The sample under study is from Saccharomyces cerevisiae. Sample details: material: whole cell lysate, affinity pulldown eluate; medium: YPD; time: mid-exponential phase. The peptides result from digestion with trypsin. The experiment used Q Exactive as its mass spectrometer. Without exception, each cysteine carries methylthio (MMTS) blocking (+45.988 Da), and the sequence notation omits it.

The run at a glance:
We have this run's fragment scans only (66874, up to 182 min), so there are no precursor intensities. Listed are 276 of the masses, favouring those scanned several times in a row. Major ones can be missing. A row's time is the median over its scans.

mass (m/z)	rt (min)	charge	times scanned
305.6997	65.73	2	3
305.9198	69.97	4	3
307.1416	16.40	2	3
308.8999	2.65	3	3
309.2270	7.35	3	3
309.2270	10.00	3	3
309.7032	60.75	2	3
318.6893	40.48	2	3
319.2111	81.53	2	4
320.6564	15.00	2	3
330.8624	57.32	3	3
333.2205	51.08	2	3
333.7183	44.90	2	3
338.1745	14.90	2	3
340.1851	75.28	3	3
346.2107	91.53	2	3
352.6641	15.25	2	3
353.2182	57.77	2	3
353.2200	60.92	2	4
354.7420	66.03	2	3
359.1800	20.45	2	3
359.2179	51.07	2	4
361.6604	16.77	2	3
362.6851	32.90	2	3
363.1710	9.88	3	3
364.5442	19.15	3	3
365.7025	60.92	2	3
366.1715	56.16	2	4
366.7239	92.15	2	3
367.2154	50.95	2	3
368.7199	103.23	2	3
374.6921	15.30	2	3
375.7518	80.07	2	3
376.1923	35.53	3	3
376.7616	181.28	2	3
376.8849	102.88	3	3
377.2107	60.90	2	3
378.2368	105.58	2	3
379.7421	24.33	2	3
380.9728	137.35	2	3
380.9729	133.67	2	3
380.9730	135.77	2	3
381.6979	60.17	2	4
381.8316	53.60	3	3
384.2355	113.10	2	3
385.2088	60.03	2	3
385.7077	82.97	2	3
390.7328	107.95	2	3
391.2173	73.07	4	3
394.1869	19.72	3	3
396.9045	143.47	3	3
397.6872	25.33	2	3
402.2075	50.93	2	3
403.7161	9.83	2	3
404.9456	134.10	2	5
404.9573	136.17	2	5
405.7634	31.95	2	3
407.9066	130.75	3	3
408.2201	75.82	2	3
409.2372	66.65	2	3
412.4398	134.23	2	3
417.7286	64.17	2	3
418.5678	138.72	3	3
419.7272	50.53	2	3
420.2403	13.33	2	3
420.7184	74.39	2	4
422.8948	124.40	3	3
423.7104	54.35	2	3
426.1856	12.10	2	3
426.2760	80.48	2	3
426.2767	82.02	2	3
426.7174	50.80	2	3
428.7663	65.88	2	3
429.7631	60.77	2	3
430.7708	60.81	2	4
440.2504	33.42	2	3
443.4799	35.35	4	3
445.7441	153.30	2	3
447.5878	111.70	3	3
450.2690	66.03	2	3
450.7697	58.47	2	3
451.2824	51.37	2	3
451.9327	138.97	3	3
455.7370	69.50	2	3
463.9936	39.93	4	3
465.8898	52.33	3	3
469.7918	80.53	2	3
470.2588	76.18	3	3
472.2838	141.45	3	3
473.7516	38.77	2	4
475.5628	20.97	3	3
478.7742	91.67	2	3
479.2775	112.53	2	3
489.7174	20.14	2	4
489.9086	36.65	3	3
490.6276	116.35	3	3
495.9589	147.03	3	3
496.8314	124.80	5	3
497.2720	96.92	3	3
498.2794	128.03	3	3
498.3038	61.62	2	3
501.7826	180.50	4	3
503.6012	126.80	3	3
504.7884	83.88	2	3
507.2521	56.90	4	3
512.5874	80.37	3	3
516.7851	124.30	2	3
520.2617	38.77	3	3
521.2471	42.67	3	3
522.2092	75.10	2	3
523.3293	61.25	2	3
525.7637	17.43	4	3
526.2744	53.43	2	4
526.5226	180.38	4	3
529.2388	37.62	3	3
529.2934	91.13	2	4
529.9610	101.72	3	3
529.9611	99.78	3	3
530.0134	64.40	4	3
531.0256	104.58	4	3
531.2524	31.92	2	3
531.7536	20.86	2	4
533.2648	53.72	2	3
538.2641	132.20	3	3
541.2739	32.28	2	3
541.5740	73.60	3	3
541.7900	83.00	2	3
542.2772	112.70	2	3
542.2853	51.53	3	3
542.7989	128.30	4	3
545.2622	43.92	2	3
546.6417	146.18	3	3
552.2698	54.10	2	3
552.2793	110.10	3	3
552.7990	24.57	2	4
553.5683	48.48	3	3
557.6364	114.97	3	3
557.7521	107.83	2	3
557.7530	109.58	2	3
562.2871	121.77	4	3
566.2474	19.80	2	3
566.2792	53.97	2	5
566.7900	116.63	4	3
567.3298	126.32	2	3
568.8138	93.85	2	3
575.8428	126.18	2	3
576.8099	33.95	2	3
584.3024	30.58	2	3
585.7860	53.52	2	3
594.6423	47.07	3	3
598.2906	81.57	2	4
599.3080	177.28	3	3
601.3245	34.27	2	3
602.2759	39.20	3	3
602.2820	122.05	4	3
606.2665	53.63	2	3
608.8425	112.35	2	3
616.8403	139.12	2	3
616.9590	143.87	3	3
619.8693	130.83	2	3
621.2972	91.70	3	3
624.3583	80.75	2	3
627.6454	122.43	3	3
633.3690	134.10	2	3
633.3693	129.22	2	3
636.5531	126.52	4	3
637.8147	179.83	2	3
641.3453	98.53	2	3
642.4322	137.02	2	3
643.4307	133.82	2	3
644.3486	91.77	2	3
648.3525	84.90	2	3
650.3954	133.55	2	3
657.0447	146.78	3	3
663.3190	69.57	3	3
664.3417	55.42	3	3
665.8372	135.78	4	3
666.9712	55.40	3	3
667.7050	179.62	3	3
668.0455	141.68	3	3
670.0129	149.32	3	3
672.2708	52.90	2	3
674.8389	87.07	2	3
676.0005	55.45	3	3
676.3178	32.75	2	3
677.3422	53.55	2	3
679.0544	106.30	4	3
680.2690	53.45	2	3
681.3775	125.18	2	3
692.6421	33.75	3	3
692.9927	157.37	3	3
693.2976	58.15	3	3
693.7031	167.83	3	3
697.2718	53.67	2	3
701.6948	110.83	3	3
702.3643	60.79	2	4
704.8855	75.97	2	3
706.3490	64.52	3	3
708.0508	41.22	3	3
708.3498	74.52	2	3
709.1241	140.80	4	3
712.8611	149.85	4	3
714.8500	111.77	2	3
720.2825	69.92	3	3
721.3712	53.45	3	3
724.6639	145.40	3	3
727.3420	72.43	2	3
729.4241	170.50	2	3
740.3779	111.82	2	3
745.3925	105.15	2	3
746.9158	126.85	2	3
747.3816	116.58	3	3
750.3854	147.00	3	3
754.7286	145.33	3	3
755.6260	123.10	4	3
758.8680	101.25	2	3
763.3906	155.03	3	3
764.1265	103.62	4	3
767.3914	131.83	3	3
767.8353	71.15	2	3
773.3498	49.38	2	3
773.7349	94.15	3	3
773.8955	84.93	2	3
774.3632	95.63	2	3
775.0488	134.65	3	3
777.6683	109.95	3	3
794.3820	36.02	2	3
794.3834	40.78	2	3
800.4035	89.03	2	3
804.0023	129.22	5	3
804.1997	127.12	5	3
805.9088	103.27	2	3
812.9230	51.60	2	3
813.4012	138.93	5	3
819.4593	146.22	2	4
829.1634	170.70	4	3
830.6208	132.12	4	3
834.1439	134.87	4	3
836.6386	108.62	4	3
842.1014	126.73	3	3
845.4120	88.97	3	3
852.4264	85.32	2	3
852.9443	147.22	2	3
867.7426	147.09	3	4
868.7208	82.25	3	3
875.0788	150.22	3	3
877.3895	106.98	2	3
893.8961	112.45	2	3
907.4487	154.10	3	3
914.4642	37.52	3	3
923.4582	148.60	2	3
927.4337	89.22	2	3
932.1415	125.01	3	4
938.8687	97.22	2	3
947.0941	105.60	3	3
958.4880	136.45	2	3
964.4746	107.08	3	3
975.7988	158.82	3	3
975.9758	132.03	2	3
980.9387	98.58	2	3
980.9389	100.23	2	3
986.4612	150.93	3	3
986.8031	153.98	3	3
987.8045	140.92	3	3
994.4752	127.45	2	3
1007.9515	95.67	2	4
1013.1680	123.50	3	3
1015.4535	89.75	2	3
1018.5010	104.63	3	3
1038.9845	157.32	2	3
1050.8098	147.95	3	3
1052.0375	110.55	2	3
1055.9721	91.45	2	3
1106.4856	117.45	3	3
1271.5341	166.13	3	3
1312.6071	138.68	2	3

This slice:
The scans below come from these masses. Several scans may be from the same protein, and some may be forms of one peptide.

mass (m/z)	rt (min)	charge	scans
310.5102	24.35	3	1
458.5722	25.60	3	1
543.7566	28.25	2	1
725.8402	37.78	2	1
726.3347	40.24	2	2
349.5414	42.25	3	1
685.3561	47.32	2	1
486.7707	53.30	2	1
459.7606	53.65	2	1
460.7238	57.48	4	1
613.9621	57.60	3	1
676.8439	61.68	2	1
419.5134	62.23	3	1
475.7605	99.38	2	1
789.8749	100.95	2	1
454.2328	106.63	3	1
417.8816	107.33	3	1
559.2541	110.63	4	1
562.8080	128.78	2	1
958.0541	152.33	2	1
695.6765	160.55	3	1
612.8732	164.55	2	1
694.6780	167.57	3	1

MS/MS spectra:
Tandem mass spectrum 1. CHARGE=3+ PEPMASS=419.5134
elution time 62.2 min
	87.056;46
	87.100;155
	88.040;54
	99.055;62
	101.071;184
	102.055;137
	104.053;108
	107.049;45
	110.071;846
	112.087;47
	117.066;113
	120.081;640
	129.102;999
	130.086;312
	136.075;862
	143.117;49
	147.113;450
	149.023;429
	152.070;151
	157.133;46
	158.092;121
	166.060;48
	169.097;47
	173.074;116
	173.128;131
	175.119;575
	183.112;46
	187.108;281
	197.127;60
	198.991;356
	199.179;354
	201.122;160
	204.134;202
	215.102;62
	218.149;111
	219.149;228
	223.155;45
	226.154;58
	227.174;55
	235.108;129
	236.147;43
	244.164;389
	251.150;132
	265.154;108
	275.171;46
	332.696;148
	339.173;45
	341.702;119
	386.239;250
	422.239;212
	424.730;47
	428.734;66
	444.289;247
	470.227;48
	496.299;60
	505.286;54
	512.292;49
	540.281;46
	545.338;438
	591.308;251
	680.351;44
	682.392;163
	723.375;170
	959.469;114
Possible identities: not identified

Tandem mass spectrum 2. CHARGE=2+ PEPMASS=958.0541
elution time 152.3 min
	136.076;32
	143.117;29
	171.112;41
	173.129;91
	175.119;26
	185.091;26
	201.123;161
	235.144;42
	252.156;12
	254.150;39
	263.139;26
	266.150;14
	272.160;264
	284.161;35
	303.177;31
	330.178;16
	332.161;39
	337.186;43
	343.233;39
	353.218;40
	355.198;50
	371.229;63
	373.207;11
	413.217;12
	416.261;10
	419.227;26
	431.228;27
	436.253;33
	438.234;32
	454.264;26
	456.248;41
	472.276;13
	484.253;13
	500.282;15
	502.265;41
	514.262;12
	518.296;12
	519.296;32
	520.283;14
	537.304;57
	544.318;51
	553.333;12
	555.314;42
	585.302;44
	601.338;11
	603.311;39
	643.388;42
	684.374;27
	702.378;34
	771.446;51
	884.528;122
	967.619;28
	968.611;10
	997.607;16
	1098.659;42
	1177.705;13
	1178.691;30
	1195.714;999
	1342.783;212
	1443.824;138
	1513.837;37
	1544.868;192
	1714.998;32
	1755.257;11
Possible identities:
1) TVAVTTFPTILQVQIQR: high
Protein: Ubiquitin carboxyl-terminal hydrolase 2 (UBP2, Q01476)
What each peak is: 175.119 = y1, 303.177 = y2, 416.261 = y3, 544.318 = y4, 643.388 = y5, 771.446 = y6, 884.528 = y7, 997.607 = y8, 1098.659 = y9, 1195.714 = y10, 1342.783 = y11, 1443.824 = y12, 1544.868 = y13, 201.123 = b2, 272.160 = b3, 371.229 = b4, 472.276 = b5, 1177.705 = y10-18, 1178.691 = y10-17, 254.150 = b3-18, 353.218 = b4-18, 454.264 = b5-18, 555.314 = b6-18, 702.378 = b7-18, 173.129 = a2, 343.233 = a4, 143.117 = VA-28 internal, 171.112 = VA internal, 373.207 = AVTT internal, 553.333 = PTILQ internal

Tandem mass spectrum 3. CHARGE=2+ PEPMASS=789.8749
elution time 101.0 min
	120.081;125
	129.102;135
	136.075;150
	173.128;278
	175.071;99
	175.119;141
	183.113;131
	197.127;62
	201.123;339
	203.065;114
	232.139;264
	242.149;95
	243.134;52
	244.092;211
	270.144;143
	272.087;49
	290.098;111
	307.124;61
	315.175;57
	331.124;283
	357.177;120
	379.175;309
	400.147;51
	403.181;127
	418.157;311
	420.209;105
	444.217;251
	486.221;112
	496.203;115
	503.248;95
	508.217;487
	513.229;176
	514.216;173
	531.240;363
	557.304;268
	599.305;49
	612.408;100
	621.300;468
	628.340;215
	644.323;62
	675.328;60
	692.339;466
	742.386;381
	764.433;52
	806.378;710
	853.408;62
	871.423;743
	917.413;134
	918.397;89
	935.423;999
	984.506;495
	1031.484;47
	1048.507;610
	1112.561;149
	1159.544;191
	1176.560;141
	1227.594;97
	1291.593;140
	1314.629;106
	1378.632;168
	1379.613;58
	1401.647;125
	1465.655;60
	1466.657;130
Possible identities:
1) ISSDQLENALEM(+15.99)GR: high
Protein: Ubiquitin carboxyl-terminal hydrolase 2 (UBP2, Q01476)
What each peak is: 175.119 = y1, 232.139 = y2, 379.175 = y3, 508.217 = y4, 621.300 = y5, 692.339 = y6, 806.378 = y7, 935.423 = y8, 1048.507 = y9, 1176.560 = y10, 1291.593 = y11, 1378.632 = y12, 1465.655 = y13, 201.123 = b2, 403.181 = b4, 531.240 = b5, 644.323 = b6, 315.175 = y3-64, 444.217 = y4-64, 557.304 = y5-64, 628.340 = y6-64, 742.386 = y7-64, 871.423 = y8-64, 917.413 = y8-18, 918.397 = y8-17, 984.506 = y9-64, 1031.484 = y9-17, 1112.561 = y10-64, 1159.544 = y10-17, 1227.594 = y11-64, 1314.629 = y12-64, 1401.647 = y13-64, 183.113 = b2-18, 270.144 = b3-18, 513.229 = b5-18, 514.216 = b5-17, 173.128 = a2, 503.248 = a5, 175.071 = SS internal, 203.065 = SD internal, 242.149 = QL internal, 243.134 = LE internal, 244.092 = DQ internal, 272.087 = SSD-18 internal, 290.098 = SSD internal, 331.124 = SDQ internal, 357.177 = DQL internal, 418.157 = SSDQ internal, 486.221 = DQLE internal

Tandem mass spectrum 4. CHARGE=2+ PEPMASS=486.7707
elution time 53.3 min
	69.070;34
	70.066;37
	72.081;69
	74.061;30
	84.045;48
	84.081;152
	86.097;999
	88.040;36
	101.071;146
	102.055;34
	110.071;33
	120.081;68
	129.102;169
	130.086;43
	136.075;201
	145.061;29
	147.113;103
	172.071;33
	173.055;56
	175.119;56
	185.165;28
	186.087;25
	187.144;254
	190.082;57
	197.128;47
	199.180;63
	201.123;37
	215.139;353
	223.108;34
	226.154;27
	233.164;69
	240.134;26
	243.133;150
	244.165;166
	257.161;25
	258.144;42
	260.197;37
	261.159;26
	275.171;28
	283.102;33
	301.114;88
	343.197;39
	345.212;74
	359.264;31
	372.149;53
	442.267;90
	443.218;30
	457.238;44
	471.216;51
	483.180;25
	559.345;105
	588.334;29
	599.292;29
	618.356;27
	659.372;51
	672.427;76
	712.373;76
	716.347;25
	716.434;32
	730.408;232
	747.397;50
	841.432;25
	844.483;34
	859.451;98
Possible identities:
1) IEAANDVIK: high
Protein: Ubiquitin carboxyl-terminal hydrolase 2 (UBP2, Q01476)
What each peak is: 147.113 = y1, 260.197 = y2, 359.264 = y3, 588.334 = y5, 659.372 = y6, 730.408 = y7, 859.451 = y8, 243.133 = b2, 129.102 = y1-18, 130.086 = y1-17, 215.139 = a2, 186.087 = AN internal, 301.114 = AND internal, 372.149 = AAND internal, 72.081 = Imm-V, 84.045 = Imm-E-18, 84.081 = Imm-K-17, 86.097 = Imm-L/I, 88.040 = Imm-D, 102.055 = Imm-E

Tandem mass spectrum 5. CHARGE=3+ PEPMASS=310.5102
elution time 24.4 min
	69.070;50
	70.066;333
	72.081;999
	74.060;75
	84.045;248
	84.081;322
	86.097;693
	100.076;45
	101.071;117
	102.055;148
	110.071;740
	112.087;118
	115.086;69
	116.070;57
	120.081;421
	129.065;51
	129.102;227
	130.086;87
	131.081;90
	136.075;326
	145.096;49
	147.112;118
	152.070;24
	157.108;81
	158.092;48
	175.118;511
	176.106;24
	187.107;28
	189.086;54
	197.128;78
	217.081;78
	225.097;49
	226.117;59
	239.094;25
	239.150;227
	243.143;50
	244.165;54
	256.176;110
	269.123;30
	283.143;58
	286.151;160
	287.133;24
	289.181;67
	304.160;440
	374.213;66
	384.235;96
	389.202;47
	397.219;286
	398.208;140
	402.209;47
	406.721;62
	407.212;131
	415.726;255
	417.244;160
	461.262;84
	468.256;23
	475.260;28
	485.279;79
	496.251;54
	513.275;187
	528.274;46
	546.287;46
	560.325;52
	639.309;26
Possible identities:
1) VRQELER: high
Protein: Ubiquitin carboxyl-terminal hydrolase 2 (UBP2, Q01476)
What each peak is: 175.118 = y1, 304.160 = y2, 417.244 = y3, 546.287 = y4, 415.726 = y6^2, 256.176 = b2, 384.235 = b3, 513.275 = b4, 157.108 = y1-18, 158.092 = y1-17, 286.151 = y2-18, 287.133 = y2-17, 528.274 = y4-18, 406.721 = y6-18^2, 407.212 = y6-17^2, 239.150 = b2-17, 120.081 = b2-17^2, 496.251 = b4-17, 485.279 = a4, 72.081 = Imm-V, 84.045 = Imm-E-18, 86.097 = Imm-L/I, 101.071 = Imm-Q, 102.055 = Imm-E, 112.087 = Imm-R-17

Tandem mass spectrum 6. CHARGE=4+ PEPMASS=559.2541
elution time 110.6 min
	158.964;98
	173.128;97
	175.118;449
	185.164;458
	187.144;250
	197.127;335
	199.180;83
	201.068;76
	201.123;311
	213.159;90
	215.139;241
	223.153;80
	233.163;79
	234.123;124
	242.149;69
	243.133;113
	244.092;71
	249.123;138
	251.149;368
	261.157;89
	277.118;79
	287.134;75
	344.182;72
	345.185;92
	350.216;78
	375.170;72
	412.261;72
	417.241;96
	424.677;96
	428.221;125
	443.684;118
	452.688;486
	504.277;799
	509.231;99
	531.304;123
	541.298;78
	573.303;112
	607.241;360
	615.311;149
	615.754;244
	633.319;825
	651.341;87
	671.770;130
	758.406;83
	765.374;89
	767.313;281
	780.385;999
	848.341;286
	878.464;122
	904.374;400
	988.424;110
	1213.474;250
Possible identities:
1) LHETHDDYSDQIFESLER: fairly high
Protein: Phosphomevalonate kinase (ERG8, P24521)
What each peak is: 175.118 = y1, 417.241 = y3, 504.277 = y4, 633.319 = y5, 780.385 = y6, 251.149 = b2, 848.341 = b7, 424.677 = b7^2, 1213.474 = b10, 607.241 = b10^2, 287.134 = y2-17, 615.311 = y5-18, 223.153 = a2, 173.128 = SL-28 internal, 201.123 = SL internal, 215.139 = LE-28 internal, 233.163 = IF-28 internal, 242.149 = QI internal, 243.133 = LE internal, 244.092 = DQ internal, 249.123 = FE-28 internal, 261.157 = IF internal, 277.118 = FE internal

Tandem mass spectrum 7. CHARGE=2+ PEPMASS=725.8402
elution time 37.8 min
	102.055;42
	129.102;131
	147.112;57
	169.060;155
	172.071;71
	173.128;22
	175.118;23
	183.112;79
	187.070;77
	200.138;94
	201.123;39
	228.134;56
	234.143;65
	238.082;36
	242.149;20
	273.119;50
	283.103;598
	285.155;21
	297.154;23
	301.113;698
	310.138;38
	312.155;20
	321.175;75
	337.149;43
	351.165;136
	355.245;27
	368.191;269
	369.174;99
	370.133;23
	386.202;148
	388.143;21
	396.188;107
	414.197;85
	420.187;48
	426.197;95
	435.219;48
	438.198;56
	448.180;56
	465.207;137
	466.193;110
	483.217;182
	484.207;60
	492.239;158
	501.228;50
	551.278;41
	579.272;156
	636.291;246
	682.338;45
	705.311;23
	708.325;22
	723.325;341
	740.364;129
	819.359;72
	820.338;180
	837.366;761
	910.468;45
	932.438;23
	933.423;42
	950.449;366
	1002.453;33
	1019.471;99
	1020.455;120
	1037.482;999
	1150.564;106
Possible identities:
1) EGNISINSGSGNSSK: high
Protein: Ras-related protein SEC4 (SEC4, P07560)
What each peak is: 147.112 = y1, 234.143 = y2, 321.175 = y3, 435.219 = y4, 492.239 = y5, 579.272 = y6, 636.291 = y7, 723.325 = y8, 837.366 = y9, 950.449 = y10, 1037.482 = y11, 1150.564 = y12, 187.070 = b2, 301.113 = b3, 414.197 = b4, 501.228 = b5, 129.102 = y1-18, 310.138 = y7-17^2, 705.311 = y8-18, 819.359 = y9-18, 820.338 = y9-17, 932.438 = y10-18, 933.423 = y10-17, 1019.471 = y11-18, 1020.455 = y11-17, 169.060 = b2-18, 283.103 = b3-18, 396.188 = b4-18, 483.217 = b5-18, 484.207 = b5-17, 102.055 = a1, 273.119 = a3, 386.202 = a4, 172.071 = GN internal, 173.128 = IS-28 internal, 183.112 = IS-18 internal, 200.138 = NI-28 internal, 201.123 = IS internal, 228.134 = NI internal, 285.155 = GNI internal

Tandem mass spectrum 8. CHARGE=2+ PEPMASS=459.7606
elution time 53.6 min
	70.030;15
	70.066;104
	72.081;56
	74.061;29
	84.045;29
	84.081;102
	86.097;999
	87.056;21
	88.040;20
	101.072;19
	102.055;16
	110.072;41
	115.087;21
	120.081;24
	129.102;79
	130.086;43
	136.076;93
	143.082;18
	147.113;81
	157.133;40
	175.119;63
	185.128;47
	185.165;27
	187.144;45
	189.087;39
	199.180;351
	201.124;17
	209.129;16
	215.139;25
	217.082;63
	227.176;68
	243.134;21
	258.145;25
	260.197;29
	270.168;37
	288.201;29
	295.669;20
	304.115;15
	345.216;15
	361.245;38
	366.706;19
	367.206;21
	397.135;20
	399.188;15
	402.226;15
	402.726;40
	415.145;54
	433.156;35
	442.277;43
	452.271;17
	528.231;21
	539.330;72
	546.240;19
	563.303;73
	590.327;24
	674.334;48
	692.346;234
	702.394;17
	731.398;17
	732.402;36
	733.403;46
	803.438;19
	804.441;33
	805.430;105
Possible identities:
1) LLESDTIK: high
Protein: Ubiquitin carboxyl-terminal hydrolase 2 (UBP2, Q01476)
What each peak is: 147.113 = y1, 260.197 = y2, 361.245 = y3, 563.303 = y5, 692.346 = y6, 805.430 = y7, 227.176 = b2, 129.102 = y1-18, 130.086 = y1-17, 674.334 = y6-18, 199.180 = a2, 187.144 = TI-28 internal, 189.087 = ES-28 internal, 215.139 = TI internal, 217.082 = ES internal, 243.134 = LE internal, 304.115 = SDT internal, 433.156 = ESDT internal, 74.061 = Imm-T, 84.045 = Imm-E-18, 84.081 = Imm-K-17, 86.097 = Imm-L/I, 88.040 = Imm-D, 102.055 = Imm-E

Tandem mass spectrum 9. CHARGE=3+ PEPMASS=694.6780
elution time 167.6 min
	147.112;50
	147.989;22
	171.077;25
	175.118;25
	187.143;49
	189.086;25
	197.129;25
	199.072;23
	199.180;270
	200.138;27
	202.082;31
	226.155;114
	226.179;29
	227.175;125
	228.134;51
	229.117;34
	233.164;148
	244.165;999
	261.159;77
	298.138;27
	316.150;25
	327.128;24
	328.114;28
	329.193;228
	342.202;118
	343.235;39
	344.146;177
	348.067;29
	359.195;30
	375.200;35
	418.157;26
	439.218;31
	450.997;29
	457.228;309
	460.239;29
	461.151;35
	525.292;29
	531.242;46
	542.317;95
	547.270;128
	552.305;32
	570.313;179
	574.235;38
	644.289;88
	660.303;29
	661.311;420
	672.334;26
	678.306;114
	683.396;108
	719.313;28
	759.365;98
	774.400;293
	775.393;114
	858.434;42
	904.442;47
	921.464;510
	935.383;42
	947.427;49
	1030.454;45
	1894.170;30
Possible identities:
1) LLDDILCDTIFLNSTDPK: high
Protein: Ubiquitin carboxyl-terminal hydrolase 2 (UBP2, Q01476)
What each peak is: 147.112 = y1, 244.165 = y2, 359.195 = y3, 460.239 = y4, 547.270 = y5, 661.311 = y6, 774.400 = y7, 921.464 = y8, 227.175 = b2, 342.202 = b3, 457.228 = b4, 570.313 = b5, 683.396 = b6, 947.427 = b8, 226.155 = y2-18, 644.289 = y6-17, 904.442 = y8-17, 439.218 = b4-18, 552.305 = b5-18, 1030.454 = b9-18, 199.180 = a2, 542.317 = a5, 171.077 = ST-18 internal, 189.086 = ST internal, 200.138 = LN-28 internal, 202.082 = NS internal, 228.134 = LN internal, 229.117 = LD internal, 233.164 = IF-28 internal, 261.159 = IF internal, 344.146 = LDD internal, 375.200 = FLN internal, 418.157 = NSTD internal

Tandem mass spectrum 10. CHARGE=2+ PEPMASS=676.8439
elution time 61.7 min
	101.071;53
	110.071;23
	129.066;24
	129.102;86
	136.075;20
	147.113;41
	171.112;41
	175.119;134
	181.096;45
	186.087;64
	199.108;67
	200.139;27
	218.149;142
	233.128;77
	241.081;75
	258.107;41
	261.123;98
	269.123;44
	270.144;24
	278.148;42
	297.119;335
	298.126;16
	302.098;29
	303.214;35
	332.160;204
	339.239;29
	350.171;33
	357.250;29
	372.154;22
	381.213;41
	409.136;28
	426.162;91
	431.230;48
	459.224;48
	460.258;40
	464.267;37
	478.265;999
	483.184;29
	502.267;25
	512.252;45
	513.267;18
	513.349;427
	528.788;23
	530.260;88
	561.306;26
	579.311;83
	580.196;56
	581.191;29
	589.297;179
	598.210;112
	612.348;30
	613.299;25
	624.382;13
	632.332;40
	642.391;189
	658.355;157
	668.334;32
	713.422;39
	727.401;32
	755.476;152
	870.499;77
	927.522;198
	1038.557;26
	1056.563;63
Possible identities:
1) (-17.03)-QGQEGDIEPLKR: high
Protein: Ubiquitin carboxyl-terminal hydrolase 2 (UBP2, Q01476)
What each peak is: 175.119 = y1, 303.214 = y2, 513.349 = y4, 642.391 = y5, 755.476 = y6, 870.499 = y7, 927.522 = y8, 464.267 = y8^2, 1056.563 = y9, 528.788 = y9^2, 297.119 = b3, 426.162 = b4, 483.184 = b5, 598.210 = b6, 624.382 = y5-18, 1038.557 = y9-18, 409.136 = b4-17, 580.196 = b6-18, 269.123 = a3, 668.334 = precursor-17^2, 302.098 = EGD internal, 339.239 = PLK internal, 101.071 = Imm-Q

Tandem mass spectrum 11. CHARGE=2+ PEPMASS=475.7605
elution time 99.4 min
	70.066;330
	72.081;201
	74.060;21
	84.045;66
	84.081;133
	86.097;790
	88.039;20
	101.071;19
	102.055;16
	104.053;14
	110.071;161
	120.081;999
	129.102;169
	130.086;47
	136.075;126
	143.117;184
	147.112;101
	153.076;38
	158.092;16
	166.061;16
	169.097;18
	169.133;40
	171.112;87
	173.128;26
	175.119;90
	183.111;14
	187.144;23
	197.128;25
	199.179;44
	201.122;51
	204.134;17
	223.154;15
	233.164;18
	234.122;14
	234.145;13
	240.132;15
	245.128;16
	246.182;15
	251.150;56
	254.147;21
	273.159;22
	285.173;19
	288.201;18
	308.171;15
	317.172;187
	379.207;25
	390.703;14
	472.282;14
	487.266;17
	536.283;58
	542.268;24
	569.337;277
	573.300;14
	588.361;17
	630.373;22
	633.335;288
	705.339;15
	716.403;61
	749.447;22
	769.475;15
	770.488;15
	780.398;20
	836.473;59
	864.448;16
Possible identities:
1) GLFPTM(+15.99)IR: low
2) GLFPTM(+15.99)LR: low
The sequence fits with Ile and with Leu.
Protein: Carrier protein YMC2, mitochondrial (YMC2, P38087)
What each peak is (first sequence): 175.119 = y1, 288.201 = y2, 536.283 = y4, 633.335 = y5, 317.172 = y5^2, 780.398 = y6, 390.703 = y6^2, 171.112 = b2, 158.092 = y1-17, 472.282 = y4-64, 569.337 = y5-64, 285.173 = y5-64^2, 716.403 = y6-64, 143.117 = a2, 245.128 = FP internal, 70.066 = Imm-P, 74.060 = Imm-T, 86.097 = Imm-L/I, 104.053 = Imm-M, 120.081 = Imm-F

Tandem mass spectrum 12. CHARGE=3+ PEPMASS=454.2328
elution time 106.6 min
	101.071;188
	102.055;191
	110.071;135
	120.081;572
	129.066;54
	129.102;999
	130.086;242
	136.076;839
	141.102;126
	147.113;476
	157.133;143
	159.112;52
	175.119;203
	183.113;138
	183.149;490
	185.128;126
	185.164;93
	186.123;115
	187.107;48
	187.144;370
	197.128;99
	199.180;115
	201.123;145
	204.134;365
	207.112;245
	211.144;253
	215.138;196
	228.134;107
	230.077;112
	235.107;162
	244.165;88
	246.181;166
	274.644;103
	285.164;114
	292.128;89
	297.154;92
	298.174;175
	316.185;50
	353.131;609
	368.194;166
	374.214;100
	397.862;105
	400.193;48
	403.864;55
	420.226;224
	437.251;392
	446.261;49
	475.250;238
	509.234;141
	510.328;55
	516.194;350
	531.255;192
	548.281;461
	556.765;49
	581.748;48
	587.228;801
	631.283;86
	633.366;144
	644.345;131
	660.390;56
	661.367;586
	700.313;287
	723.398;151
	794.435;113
Possible identities:
1) KGAYQLIAYCGK: fairly high
Protein: Ubiquitin carboxyl-terminal hydrolase 2 (UBP2, Q01476)
What each peak is: 147.113 = y1, 204.134 = y2, 353.131 = y3, 516.194 = y4, 587.228 = y5, 700.313 = y6, 186.123 = b2, 420.226 = b4, 548.281 = b5, 274.644 = b5^2, 661.367 = b6, 129.102 = y1-18, 130.086 = y1-17, 187.107 = y2-17, 120.081 = b3-18^2, 531.255 = b5-17, 644.345 = b6-17, 633.366 = a6, 129.066 = GA internal, 157.133 = IA-28 internal, 185.128 = IA internal, 207.112 = AY-28 internal, 235.107 = AY internal, 292.128 = YQ internal, 101.071 = Imm-Q, 136.076 = Imm-Y

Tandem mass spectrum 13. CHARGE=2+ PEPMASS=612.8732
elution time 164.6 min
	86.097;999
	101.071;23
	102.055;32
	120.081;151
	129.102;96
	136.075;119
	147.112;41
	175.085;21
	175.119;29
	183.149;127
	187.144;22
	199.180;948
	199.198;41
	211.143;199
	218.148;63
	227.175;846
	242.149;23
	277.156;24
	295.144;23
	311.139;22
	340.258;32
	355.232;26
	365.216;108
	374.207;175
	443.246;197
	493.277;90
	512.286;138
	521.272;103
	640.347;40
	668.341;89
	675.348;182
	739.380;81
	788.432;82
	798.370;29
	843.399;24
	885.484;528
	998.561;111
Possible identities:
1) LIIPLYFFAK: high
Protein: Probable transcription factor TDA9 (TDA9, Q04545)
What each peak is: 147.112 = y1, 218.148 = y2, 365.216 = y3, 512.286 = y4, 675.348 = y5, 788.432 = y6, 885.484 = y7, 443.246 = y7^2, 998.561 = y8, 227.175 = b2, 340.258 = b3, 129.102 = y1-18, 199.180 = a2, 183.149 = IP-28 internal, 211.143 = IP internal, 277.156 = LY internal, 295.144 = FF internal, 311.139 = YF internal, 374.207 = PLY internal, 521.272 = PLYF internal, 668.341 = PLYFF internal, 739.380 = PLYFFA internal, 86.097 = Imm-L/I, 120.081 = Imm-F, 136.075 = Imm-Y

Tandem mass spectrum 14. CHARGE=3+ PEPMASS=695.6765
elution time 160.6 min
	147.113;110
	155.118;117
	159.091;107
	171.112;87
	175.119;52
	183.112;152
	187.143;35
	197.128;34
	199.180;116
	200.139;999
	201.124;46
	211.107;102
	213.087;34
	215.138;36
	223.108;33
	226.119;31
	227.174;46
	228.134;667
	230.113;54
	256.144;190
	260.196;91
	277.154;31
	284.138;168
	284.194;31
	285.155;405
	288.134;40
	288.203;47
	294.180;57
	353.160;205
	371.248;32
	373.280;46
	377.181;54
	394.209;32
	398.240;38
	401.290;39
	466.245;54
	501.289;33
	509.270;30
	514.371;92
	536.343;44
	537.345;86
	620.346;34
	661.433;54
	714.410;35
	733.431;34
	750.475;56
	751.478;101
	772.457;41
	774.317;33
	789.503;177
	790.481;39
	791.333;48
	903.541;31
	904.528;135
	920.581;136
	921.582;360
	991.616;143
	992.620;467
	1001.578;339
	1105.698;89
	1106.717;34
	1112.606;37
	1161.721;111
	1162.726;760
Possible identities:
1) WFDENVYEPDQFLILR via the M+1 peak: high
Protein: Ubiquitin carboxyl-terminal hydrolase 2 (UBP2, Q01476)
What each peak is: 175.119 = y1, 288.203 = y2, 401.290 = y3, 514.371 = y4, 661.433 = y5, 789.503 = y6, 904.528 = y7, 1001.578 = y8, 501.289 = y8^2, 791.333 = b6, 772.457 = y6-17, 1112.606 = y9-18, 774.317 = b6-17, 159.091 = Imm-W

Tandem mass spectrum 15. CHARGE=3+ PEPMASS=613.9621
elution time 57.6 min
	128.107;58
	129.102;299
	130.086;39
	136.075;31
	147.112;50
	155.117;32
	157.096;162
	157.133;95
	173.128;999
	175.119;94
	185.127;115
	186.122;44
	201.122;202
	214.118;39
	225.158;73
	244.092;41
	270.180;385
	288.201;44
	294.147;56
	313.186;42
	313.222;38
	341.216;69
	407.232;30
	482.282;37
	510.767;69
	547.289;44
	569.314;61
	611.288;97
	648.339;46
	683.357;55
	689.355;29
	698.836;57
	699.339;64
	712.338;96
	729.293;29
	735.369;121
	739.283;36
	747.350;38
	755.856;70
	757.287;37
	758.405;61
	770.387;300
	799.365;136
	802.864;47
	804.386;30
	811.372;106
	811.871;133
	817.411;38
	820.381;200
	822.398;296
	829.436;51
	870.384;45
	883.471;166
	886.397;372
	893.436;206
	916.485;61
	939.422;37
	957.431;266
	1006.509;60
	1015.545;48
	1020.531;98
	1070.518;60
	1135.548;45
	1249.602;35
Possible identities:
1) TVENFNDHLSNSGHIR: high
Protein: Ubiquitin carboxyl-terminal hydrolase 2 (UBP2, Q01476)
What each peak is: 175.119 = y1, 288.201 = y2, 482.282 = y4, 569.314 = y5, 683.357 = y6, 770.387 = y7, 883.471 = y8, 1020.531 = y9, 510.767 = y9^2, 1135.548 = y10, 1249.602 = y11, 698.836 = y12^2, 755.856 = y13^2, 820.381 = y14^2, 201.122 = b2, 747.350 = y13-17^2, 811.372 = y14-18^2, 811.871 = y14-17^2, 173.128 = a2, 244.092 = EN internal, 699.339 = y12^2 isotope

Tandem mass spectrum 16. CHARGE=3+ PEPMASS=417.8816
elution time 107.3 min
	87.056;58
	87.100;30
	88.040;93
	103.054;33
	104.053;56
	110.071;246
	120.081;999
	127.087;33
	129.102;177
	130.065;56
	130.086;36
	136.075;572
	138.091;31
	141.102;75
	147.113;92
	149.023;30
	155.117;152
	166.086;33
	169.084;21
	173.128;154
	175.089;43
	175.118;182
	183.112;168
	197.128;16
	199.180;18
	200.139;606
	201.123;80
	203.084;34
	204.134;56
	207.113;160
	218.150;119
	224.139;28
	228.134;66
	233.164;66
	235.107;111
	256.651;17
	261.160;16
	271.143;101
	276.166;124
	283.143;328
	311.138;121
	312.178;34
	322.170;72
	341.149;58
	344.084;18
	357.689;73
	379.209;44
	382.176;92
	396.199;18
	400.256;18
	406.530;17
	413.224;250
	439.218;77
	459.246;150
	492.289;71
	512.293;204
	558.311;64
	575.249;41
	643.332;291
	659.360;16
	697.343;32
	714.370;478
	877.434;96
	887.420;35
Possible identities:
1) NLFYAMVHTR: high
Protein: Ubiquitin carboxyl-terminal hydrolase 2 (UBP2, Q01476)
What each peak is: 175.118 = y1, 276.166 = y2, 413.224 = y3, 207.113 = y3^2, 512.293 = y4, 256.651 = y4^2, 643.332 = y5, 322.170 = y5^2, 714.370 = y6, 357.689 = y6^2, 877.434 = y7, 439.218 = y7^2, 228.134 = b2, 396.199 = y3-17, 697.343 = y6-17, 87.056 = a1, 200.139 = a2, 175.089 = AM-28 internal, 203.084 = AM internal, 233.164 = LF-28 internal, 235.107 = YA internal, 261.160 = LF internal, 283.143 = FY-28 internal, 311.138 = FY internal, 382.176 = FYA internal, 104.053 = Imm-M, 110.071 = Imm-H, 120.081 = Imm-F, 136.075 = Imm-Y

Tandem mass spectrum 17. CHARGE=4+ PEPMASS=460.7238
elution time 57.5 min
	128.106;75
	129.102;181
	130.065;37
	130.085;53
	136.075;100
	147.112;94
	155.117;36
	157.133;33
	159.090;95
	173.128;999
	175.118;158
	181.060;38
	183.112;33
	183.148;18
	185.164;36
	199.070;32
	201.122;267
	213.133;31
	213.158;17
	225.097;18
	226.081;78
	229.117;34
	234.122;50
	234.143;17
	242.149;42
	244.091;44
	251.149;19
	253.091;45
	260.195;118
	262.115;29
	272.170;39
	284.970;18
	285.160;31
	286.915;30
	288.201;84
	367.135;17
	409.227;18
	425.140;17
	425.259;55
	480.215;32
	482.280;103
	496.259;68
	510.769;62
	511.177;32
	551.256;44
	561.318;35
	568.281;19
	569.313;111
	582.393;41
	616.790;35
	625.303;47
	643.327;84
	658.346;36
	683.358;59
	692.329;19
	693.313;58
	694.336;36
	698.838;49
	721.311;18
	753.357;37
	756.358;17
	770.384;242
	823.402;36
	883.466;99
Same neutral mass as scan 15, at another charge and at about the same time. Recurring here: scan 15's y2, y4, y5, y6, y7, y8, y9^2 and y12^2.
Possible identities:
1) TVENFNDHLSNSGHIR: high
Protein: Ubiquitin carboxyl-terminal hydrolase 2 (UBP2, Q01476)
What each peak is: 175.118 = y1, 288.201 = y2, 425.259 = y3, 213.133 = y3^2, 482.280 = y4, 569.313 = y5, 285.160 = y5^2, 683.358 = y6, 770.384 = y7, 883.466 = y8, 510.769 = y9^2, 568.281 = y10^2, 625.303 = y11^2, 698.838 = y12^2, 201.122 = b2, 753.357 = y7-17, 616.790 = y11-17^2, 183.112 = b2-18, 173.128 = a2, 225.097 = DH-28 internal, 226.081 = EN-18 internal, 229.117 = VE internal, 234.122 = NF-28 internal, 244.091 = EN internal, 251.149 = HL internal, 253.091 = DH internal, 262.115 = NF internal, 367.135 = NDH internal, 480.215 = NDHL internal

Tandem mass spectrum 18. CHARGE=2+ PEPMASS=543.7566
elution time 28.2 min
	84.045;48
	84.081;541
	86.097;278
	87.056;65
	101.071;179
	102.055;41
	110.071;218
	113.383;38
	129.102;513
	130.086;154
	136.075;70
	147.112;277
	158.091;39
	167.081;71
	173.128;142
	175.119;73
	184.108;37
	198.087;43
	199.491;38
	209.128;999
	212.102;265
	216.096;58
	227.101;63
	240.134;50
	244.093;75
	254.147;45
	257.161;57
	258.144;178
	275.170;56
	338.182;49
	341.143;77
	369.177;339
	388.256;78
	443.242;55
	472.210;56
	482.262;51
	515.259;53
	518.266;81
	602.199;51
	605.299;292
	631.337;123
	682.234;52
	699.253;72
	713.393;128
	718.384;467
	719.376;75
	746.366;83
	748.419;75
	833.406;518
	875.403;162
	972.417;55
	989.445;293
Possible identities:
1) PNEDNELQK: high
Protein: Ubiquitin carboxyl-terminal hydrolase 2 (UBP2, Q01476)
What each peak is: 147.112 = y1, 275.170 = y2, 388.256 = y3, 631.337 = y5, 746.366 = y6, 875.403 = y7, 989.445 = y8, 212.102 = b2, 341.143 = b3, 699.253 = b6, 129.102 = y1-18, 130.086 = y1-17, 257.161 = y2-18, 258.144 = y2-17, 972.417 = y8-17, 682.234 = b6-17, 184.108 = a2, 84.045 = Imm-E-18, 84.081 = Imm-K-17, 86.097 = Imm-L/I, 87.056 = Imm-N, 101.071 = Imm-Q, 102.055 = Imm-E

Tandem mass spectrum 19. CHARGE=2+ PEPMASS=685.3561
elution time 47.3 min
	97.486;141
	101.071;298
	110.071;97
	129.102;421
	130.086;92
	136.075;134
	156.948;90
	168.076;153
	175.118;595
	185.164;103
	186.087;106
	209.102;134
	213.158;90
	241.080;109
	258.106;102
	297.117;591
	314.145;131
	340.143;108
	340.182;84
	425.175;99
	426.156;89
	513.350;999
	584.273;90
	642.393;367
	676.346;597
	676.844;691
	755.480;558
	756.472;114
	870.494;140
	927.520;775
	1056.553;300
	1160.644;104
Compared with scan 10, this peptide measures about 17.02 Da heavier. Recurring here: that scan's y1, y4, y5, y6, y7, y8 and y9. Shifted by that mass: that scan's b3 to 314.145.
Possible identities:
1) QGQEGDIEPLKR: high
Protein: Ubiquitin carboxyl-terminal hydrolase 2 (UBP2, Q01476)
What each peak is: 175.118 = y1, 513.350 = y4, 642.393 = y5, 755.480 = y6, 870.494 = y7, 927.520 = y8, 1056.553 = y9, 186.087 = b2, 314.145 = b3, 168.076 = b2-18, 297.117 = b3-17, 425.175 = b4-18, 426.156 = b4-17, 101.071 = a1, 676.346 = precursor-18^2, 676.844 = precursor-17^2, 258.106 = QE internal

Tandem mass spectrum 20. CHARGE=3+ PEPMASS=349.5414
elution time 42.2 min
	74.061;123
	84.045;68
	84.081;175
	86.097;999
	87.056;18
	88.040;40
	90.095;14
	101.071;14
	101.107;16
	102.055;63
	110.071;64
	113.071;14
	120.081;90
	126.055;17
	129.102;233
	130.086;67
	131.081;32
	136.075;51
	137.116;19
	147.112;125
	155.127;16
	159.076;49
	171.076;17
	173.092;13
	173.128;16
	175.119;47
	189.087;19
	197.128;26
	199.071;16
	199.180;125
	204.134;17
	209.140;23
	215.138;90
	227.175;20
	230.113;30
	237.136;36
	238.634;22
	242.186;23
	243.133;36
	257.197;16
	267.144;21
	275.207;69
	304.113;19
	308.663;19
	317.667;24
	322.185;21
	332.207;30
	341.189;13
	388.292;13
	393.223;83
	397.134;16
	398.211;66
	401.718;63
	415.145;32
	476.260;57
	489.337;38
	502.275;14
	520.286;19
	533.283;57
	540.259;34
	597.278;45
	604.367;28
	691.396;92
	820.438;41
Against scan 8, this peptide measures about 128.10 Da heavier. The peaks in common include that scan's b2 and y1. Shifted by that mass: scan 8's y2 to 388.292 (y3 here), y3 to 489.337 (y4 here), y5 to 691.396 (y6 here), y6 to 820.438 (y7 here).
Possible identities:
1) LLESDTIKK: high
Protein: Ubiquitin carboxyl-terminal hydrolase 2 (UBP2, Q01476)
What each peak is: 147.112 = y1, 74.061 = y1^2, 275.207 = y2, 388.292 = y3, 489.337 = y4, 604.367 = y5, 691.396 = y6, 820.438 = y7, 227.175 = b2, 129.102 = y1-18, 130.086 = y1-17, 257.197 = y2-18, 401.718 = y7-18^2, 199.180 = a2, 197.128 = TI-18 internal, 215.138 = TI internal, 242.186 = IK internal, 243.133 = LE internal, 304.113 = SDT internal, 84.045 = Imm-E-18, 84.081 = Imm-K-17, 86.097 = Imm-L/I, 88.040 = Imm-D, 101.107 = Imm-K, 102.055 = Imm-E

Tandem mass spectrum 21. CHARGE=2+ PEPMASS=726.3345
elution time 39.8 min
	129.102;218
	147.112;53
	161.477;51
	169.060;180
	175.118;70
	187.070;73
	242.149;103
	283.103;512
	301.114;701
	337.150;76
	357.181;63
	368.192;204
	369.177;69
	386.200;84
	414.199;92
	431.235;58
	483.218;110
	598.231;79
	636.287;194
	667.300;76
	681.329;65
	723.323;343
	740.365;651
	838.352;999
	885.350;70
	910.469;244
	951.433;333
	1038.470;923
Against scan 7, this peptide measures about 0.99 Da heavier. The peaks in common include scan 7's b2, b3, b4, y1, y7 and y8. Shifted by that mass: that scan's y9 to 838.352, y10 to 951.433, y11 to 1038.470.
Possible identities:
1) EGNISIN(+0.98)SGSGNSSK: high
Protein: Ras-related protein SEC4 (SEC4, P07560)
What each peak is: 147.112 = y1, 636.287 = y7, 723.323 = y8, 838.352 = y9, 951.433 = y10, 1038.470 = y11, 187.070 = b2, 301.114 = b3, 414.199 = b4, 129.102 = y1-18, 169.060 = b2-18, 283.103 = b3-18, 483.218 = b5-18, 386.200 = a4

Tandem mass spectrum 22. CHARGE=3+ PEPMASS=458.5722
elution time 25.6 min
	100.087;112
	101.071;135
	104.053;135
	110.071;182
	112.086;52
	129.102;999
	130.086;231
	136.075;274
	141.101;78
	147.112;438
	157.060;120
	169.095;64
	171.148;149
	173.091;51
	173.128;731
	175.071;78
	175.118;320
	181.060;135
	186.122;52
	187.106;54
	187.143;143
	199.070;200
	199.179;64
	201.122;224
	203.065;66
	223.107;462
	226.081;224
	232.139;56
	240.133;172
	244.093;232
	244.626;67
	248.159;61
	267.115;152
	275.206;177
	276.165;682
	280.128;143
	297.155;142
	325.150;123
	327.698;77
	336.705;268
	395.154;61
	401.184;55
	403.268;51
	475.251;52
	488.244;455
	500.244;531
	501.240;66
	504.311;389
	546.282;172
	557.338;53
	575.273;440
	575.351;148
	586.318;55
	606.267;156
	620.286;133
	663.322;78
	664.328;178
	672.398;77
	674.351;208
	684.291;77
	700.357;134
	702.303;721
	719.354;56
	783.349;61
Possible identities:
1) SDLRDDPATQKK: high
Protein: GTP-binding protein RHO5 (RHO5, P53879)
What each peak is: 147.112 = y1, 275.206 = y2, 403.268 = y3, 504.311 = y4, 575.351 = y5, 672.398 = y6, 336.705 = y6^2, 586.318 = y10^2, 203.065 = b2, 702.303 = b6, 129.102 = y1-18, 130.086 = y1-17, 557.338 = y5-18, 327.698 = y6-18^2, 684.291 = b6-18, 175.071 = a2, 500.244 = DLRD internal, 101.071 = Imm-Q, 112.086 = Imm-R-17

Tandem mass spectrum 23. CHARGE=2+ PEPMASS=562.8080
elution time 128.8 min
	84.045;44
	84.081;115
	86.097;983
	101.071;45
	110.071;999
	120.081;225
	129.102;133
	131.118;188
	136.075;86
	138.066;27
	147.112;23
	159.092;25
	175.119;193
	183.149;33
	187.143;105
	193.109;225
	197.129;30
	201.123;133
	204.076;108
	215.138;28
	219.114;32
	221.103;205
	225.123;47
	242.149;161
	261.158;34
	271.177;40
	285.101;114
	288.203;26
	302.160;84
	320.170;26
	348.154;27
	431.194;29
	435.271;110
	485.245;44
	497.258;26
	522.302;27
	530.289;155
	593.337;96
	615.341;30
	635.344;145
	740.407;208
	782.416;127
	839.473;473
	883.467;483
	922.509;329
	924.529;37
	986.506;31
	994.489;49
Possible identities:
1) LQTFAEFLR: high
Protein: Probable transcription factor TDA9 (TDA9, Q04545)
What each peak is: 175.119 = y1, 288.203 = y2, 435.271 = y3, 635.344 = y5, 782.416 = y6, 883.467 = y7, 242.149 = b2, 271.177 = y2-17, 497.258 = y8-18^2, 225.123 = b2-17, 348.154 = FAE internal, 84.045 = Imm-E-18, 86.097 = Imm-L/I, 101.071 = Imm-Q, 120.081 = Imm-F

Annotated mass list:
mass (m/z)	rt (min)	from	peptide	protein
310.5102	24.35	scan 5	VRQELER	UBP2
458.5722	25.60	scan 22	SDLRDDPATQKK	RHO5
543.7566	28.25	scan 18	PNEDNELQK	UBP2
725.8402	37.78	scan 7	EGNISINSGSGNSSK	SEC4
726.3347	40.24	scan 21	EGNISIN(+0.98)SGSGNSSK	SEC4
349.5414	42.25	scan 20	LLESDTIKK	UBP2
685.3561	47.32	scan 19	QGQEGDIEPLKR	UBP2
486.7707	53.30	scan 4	IEAANDVIK	UBP2
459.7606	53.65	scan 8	LLESDTIK	UBP2
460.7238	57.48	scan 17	TVENFNDHLSNSGHIR	UBP2
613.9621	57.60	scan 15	TVENFNDHLSNSGHIR	UBP2
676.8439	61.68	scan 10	(-17.03)-QGQEGDIEPLKR	UBP2
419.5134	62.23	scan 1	no label	-
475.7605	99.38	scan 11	GLFPTM(+15.99)IR (I or L uncertain)	YMC2
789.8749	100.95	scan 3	ISSDQLENALEM(+15.99)GR	UBP2
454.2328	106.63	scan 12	KGAYQLIAYCGK	UBP2
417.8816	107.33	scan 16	NLFYAMVHTR	UBP2
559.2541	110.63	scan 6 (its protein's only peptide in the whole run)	LHETHDDYSDQIFESLER	ERG8 (rests on one peptide)
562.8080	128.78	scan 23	LQTFAEFLR	TDA9
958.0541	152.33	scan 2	TVAVTTFPTILQVQIQR	UBP2
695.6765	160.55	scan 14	WFDENVYEPDQFLILR via the M+1 peak	UBP2
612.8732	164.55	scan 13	LIIPLYFFAK	TDA9
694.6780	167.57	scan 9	LLDDILCDTIFLNSTDPK	UBP2

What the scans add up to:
- Scans 2, 3, 4, 5, 8, 9, 10, 12, 14, 15, 16, 17, 18, 19 and 20: 13 peptides of Ubiquitin carboxyl-terminal hydrolase 2 (UBP2, Q01476). These scans cover residues 2-10, 76-93, 187-193, 491-502, 685-700, 770-785, 809-818, 924-937, 1037-1053, 1133-1141, 1146-1154 and 1258-1269 of its 1272 residues.
- Scans 13 and 23: 2 peptides of Probable transcription factor TDA9 (TDA9, Q04545). These scans cover residues 1019-1028 and 1159-1167 of its 1251 residues.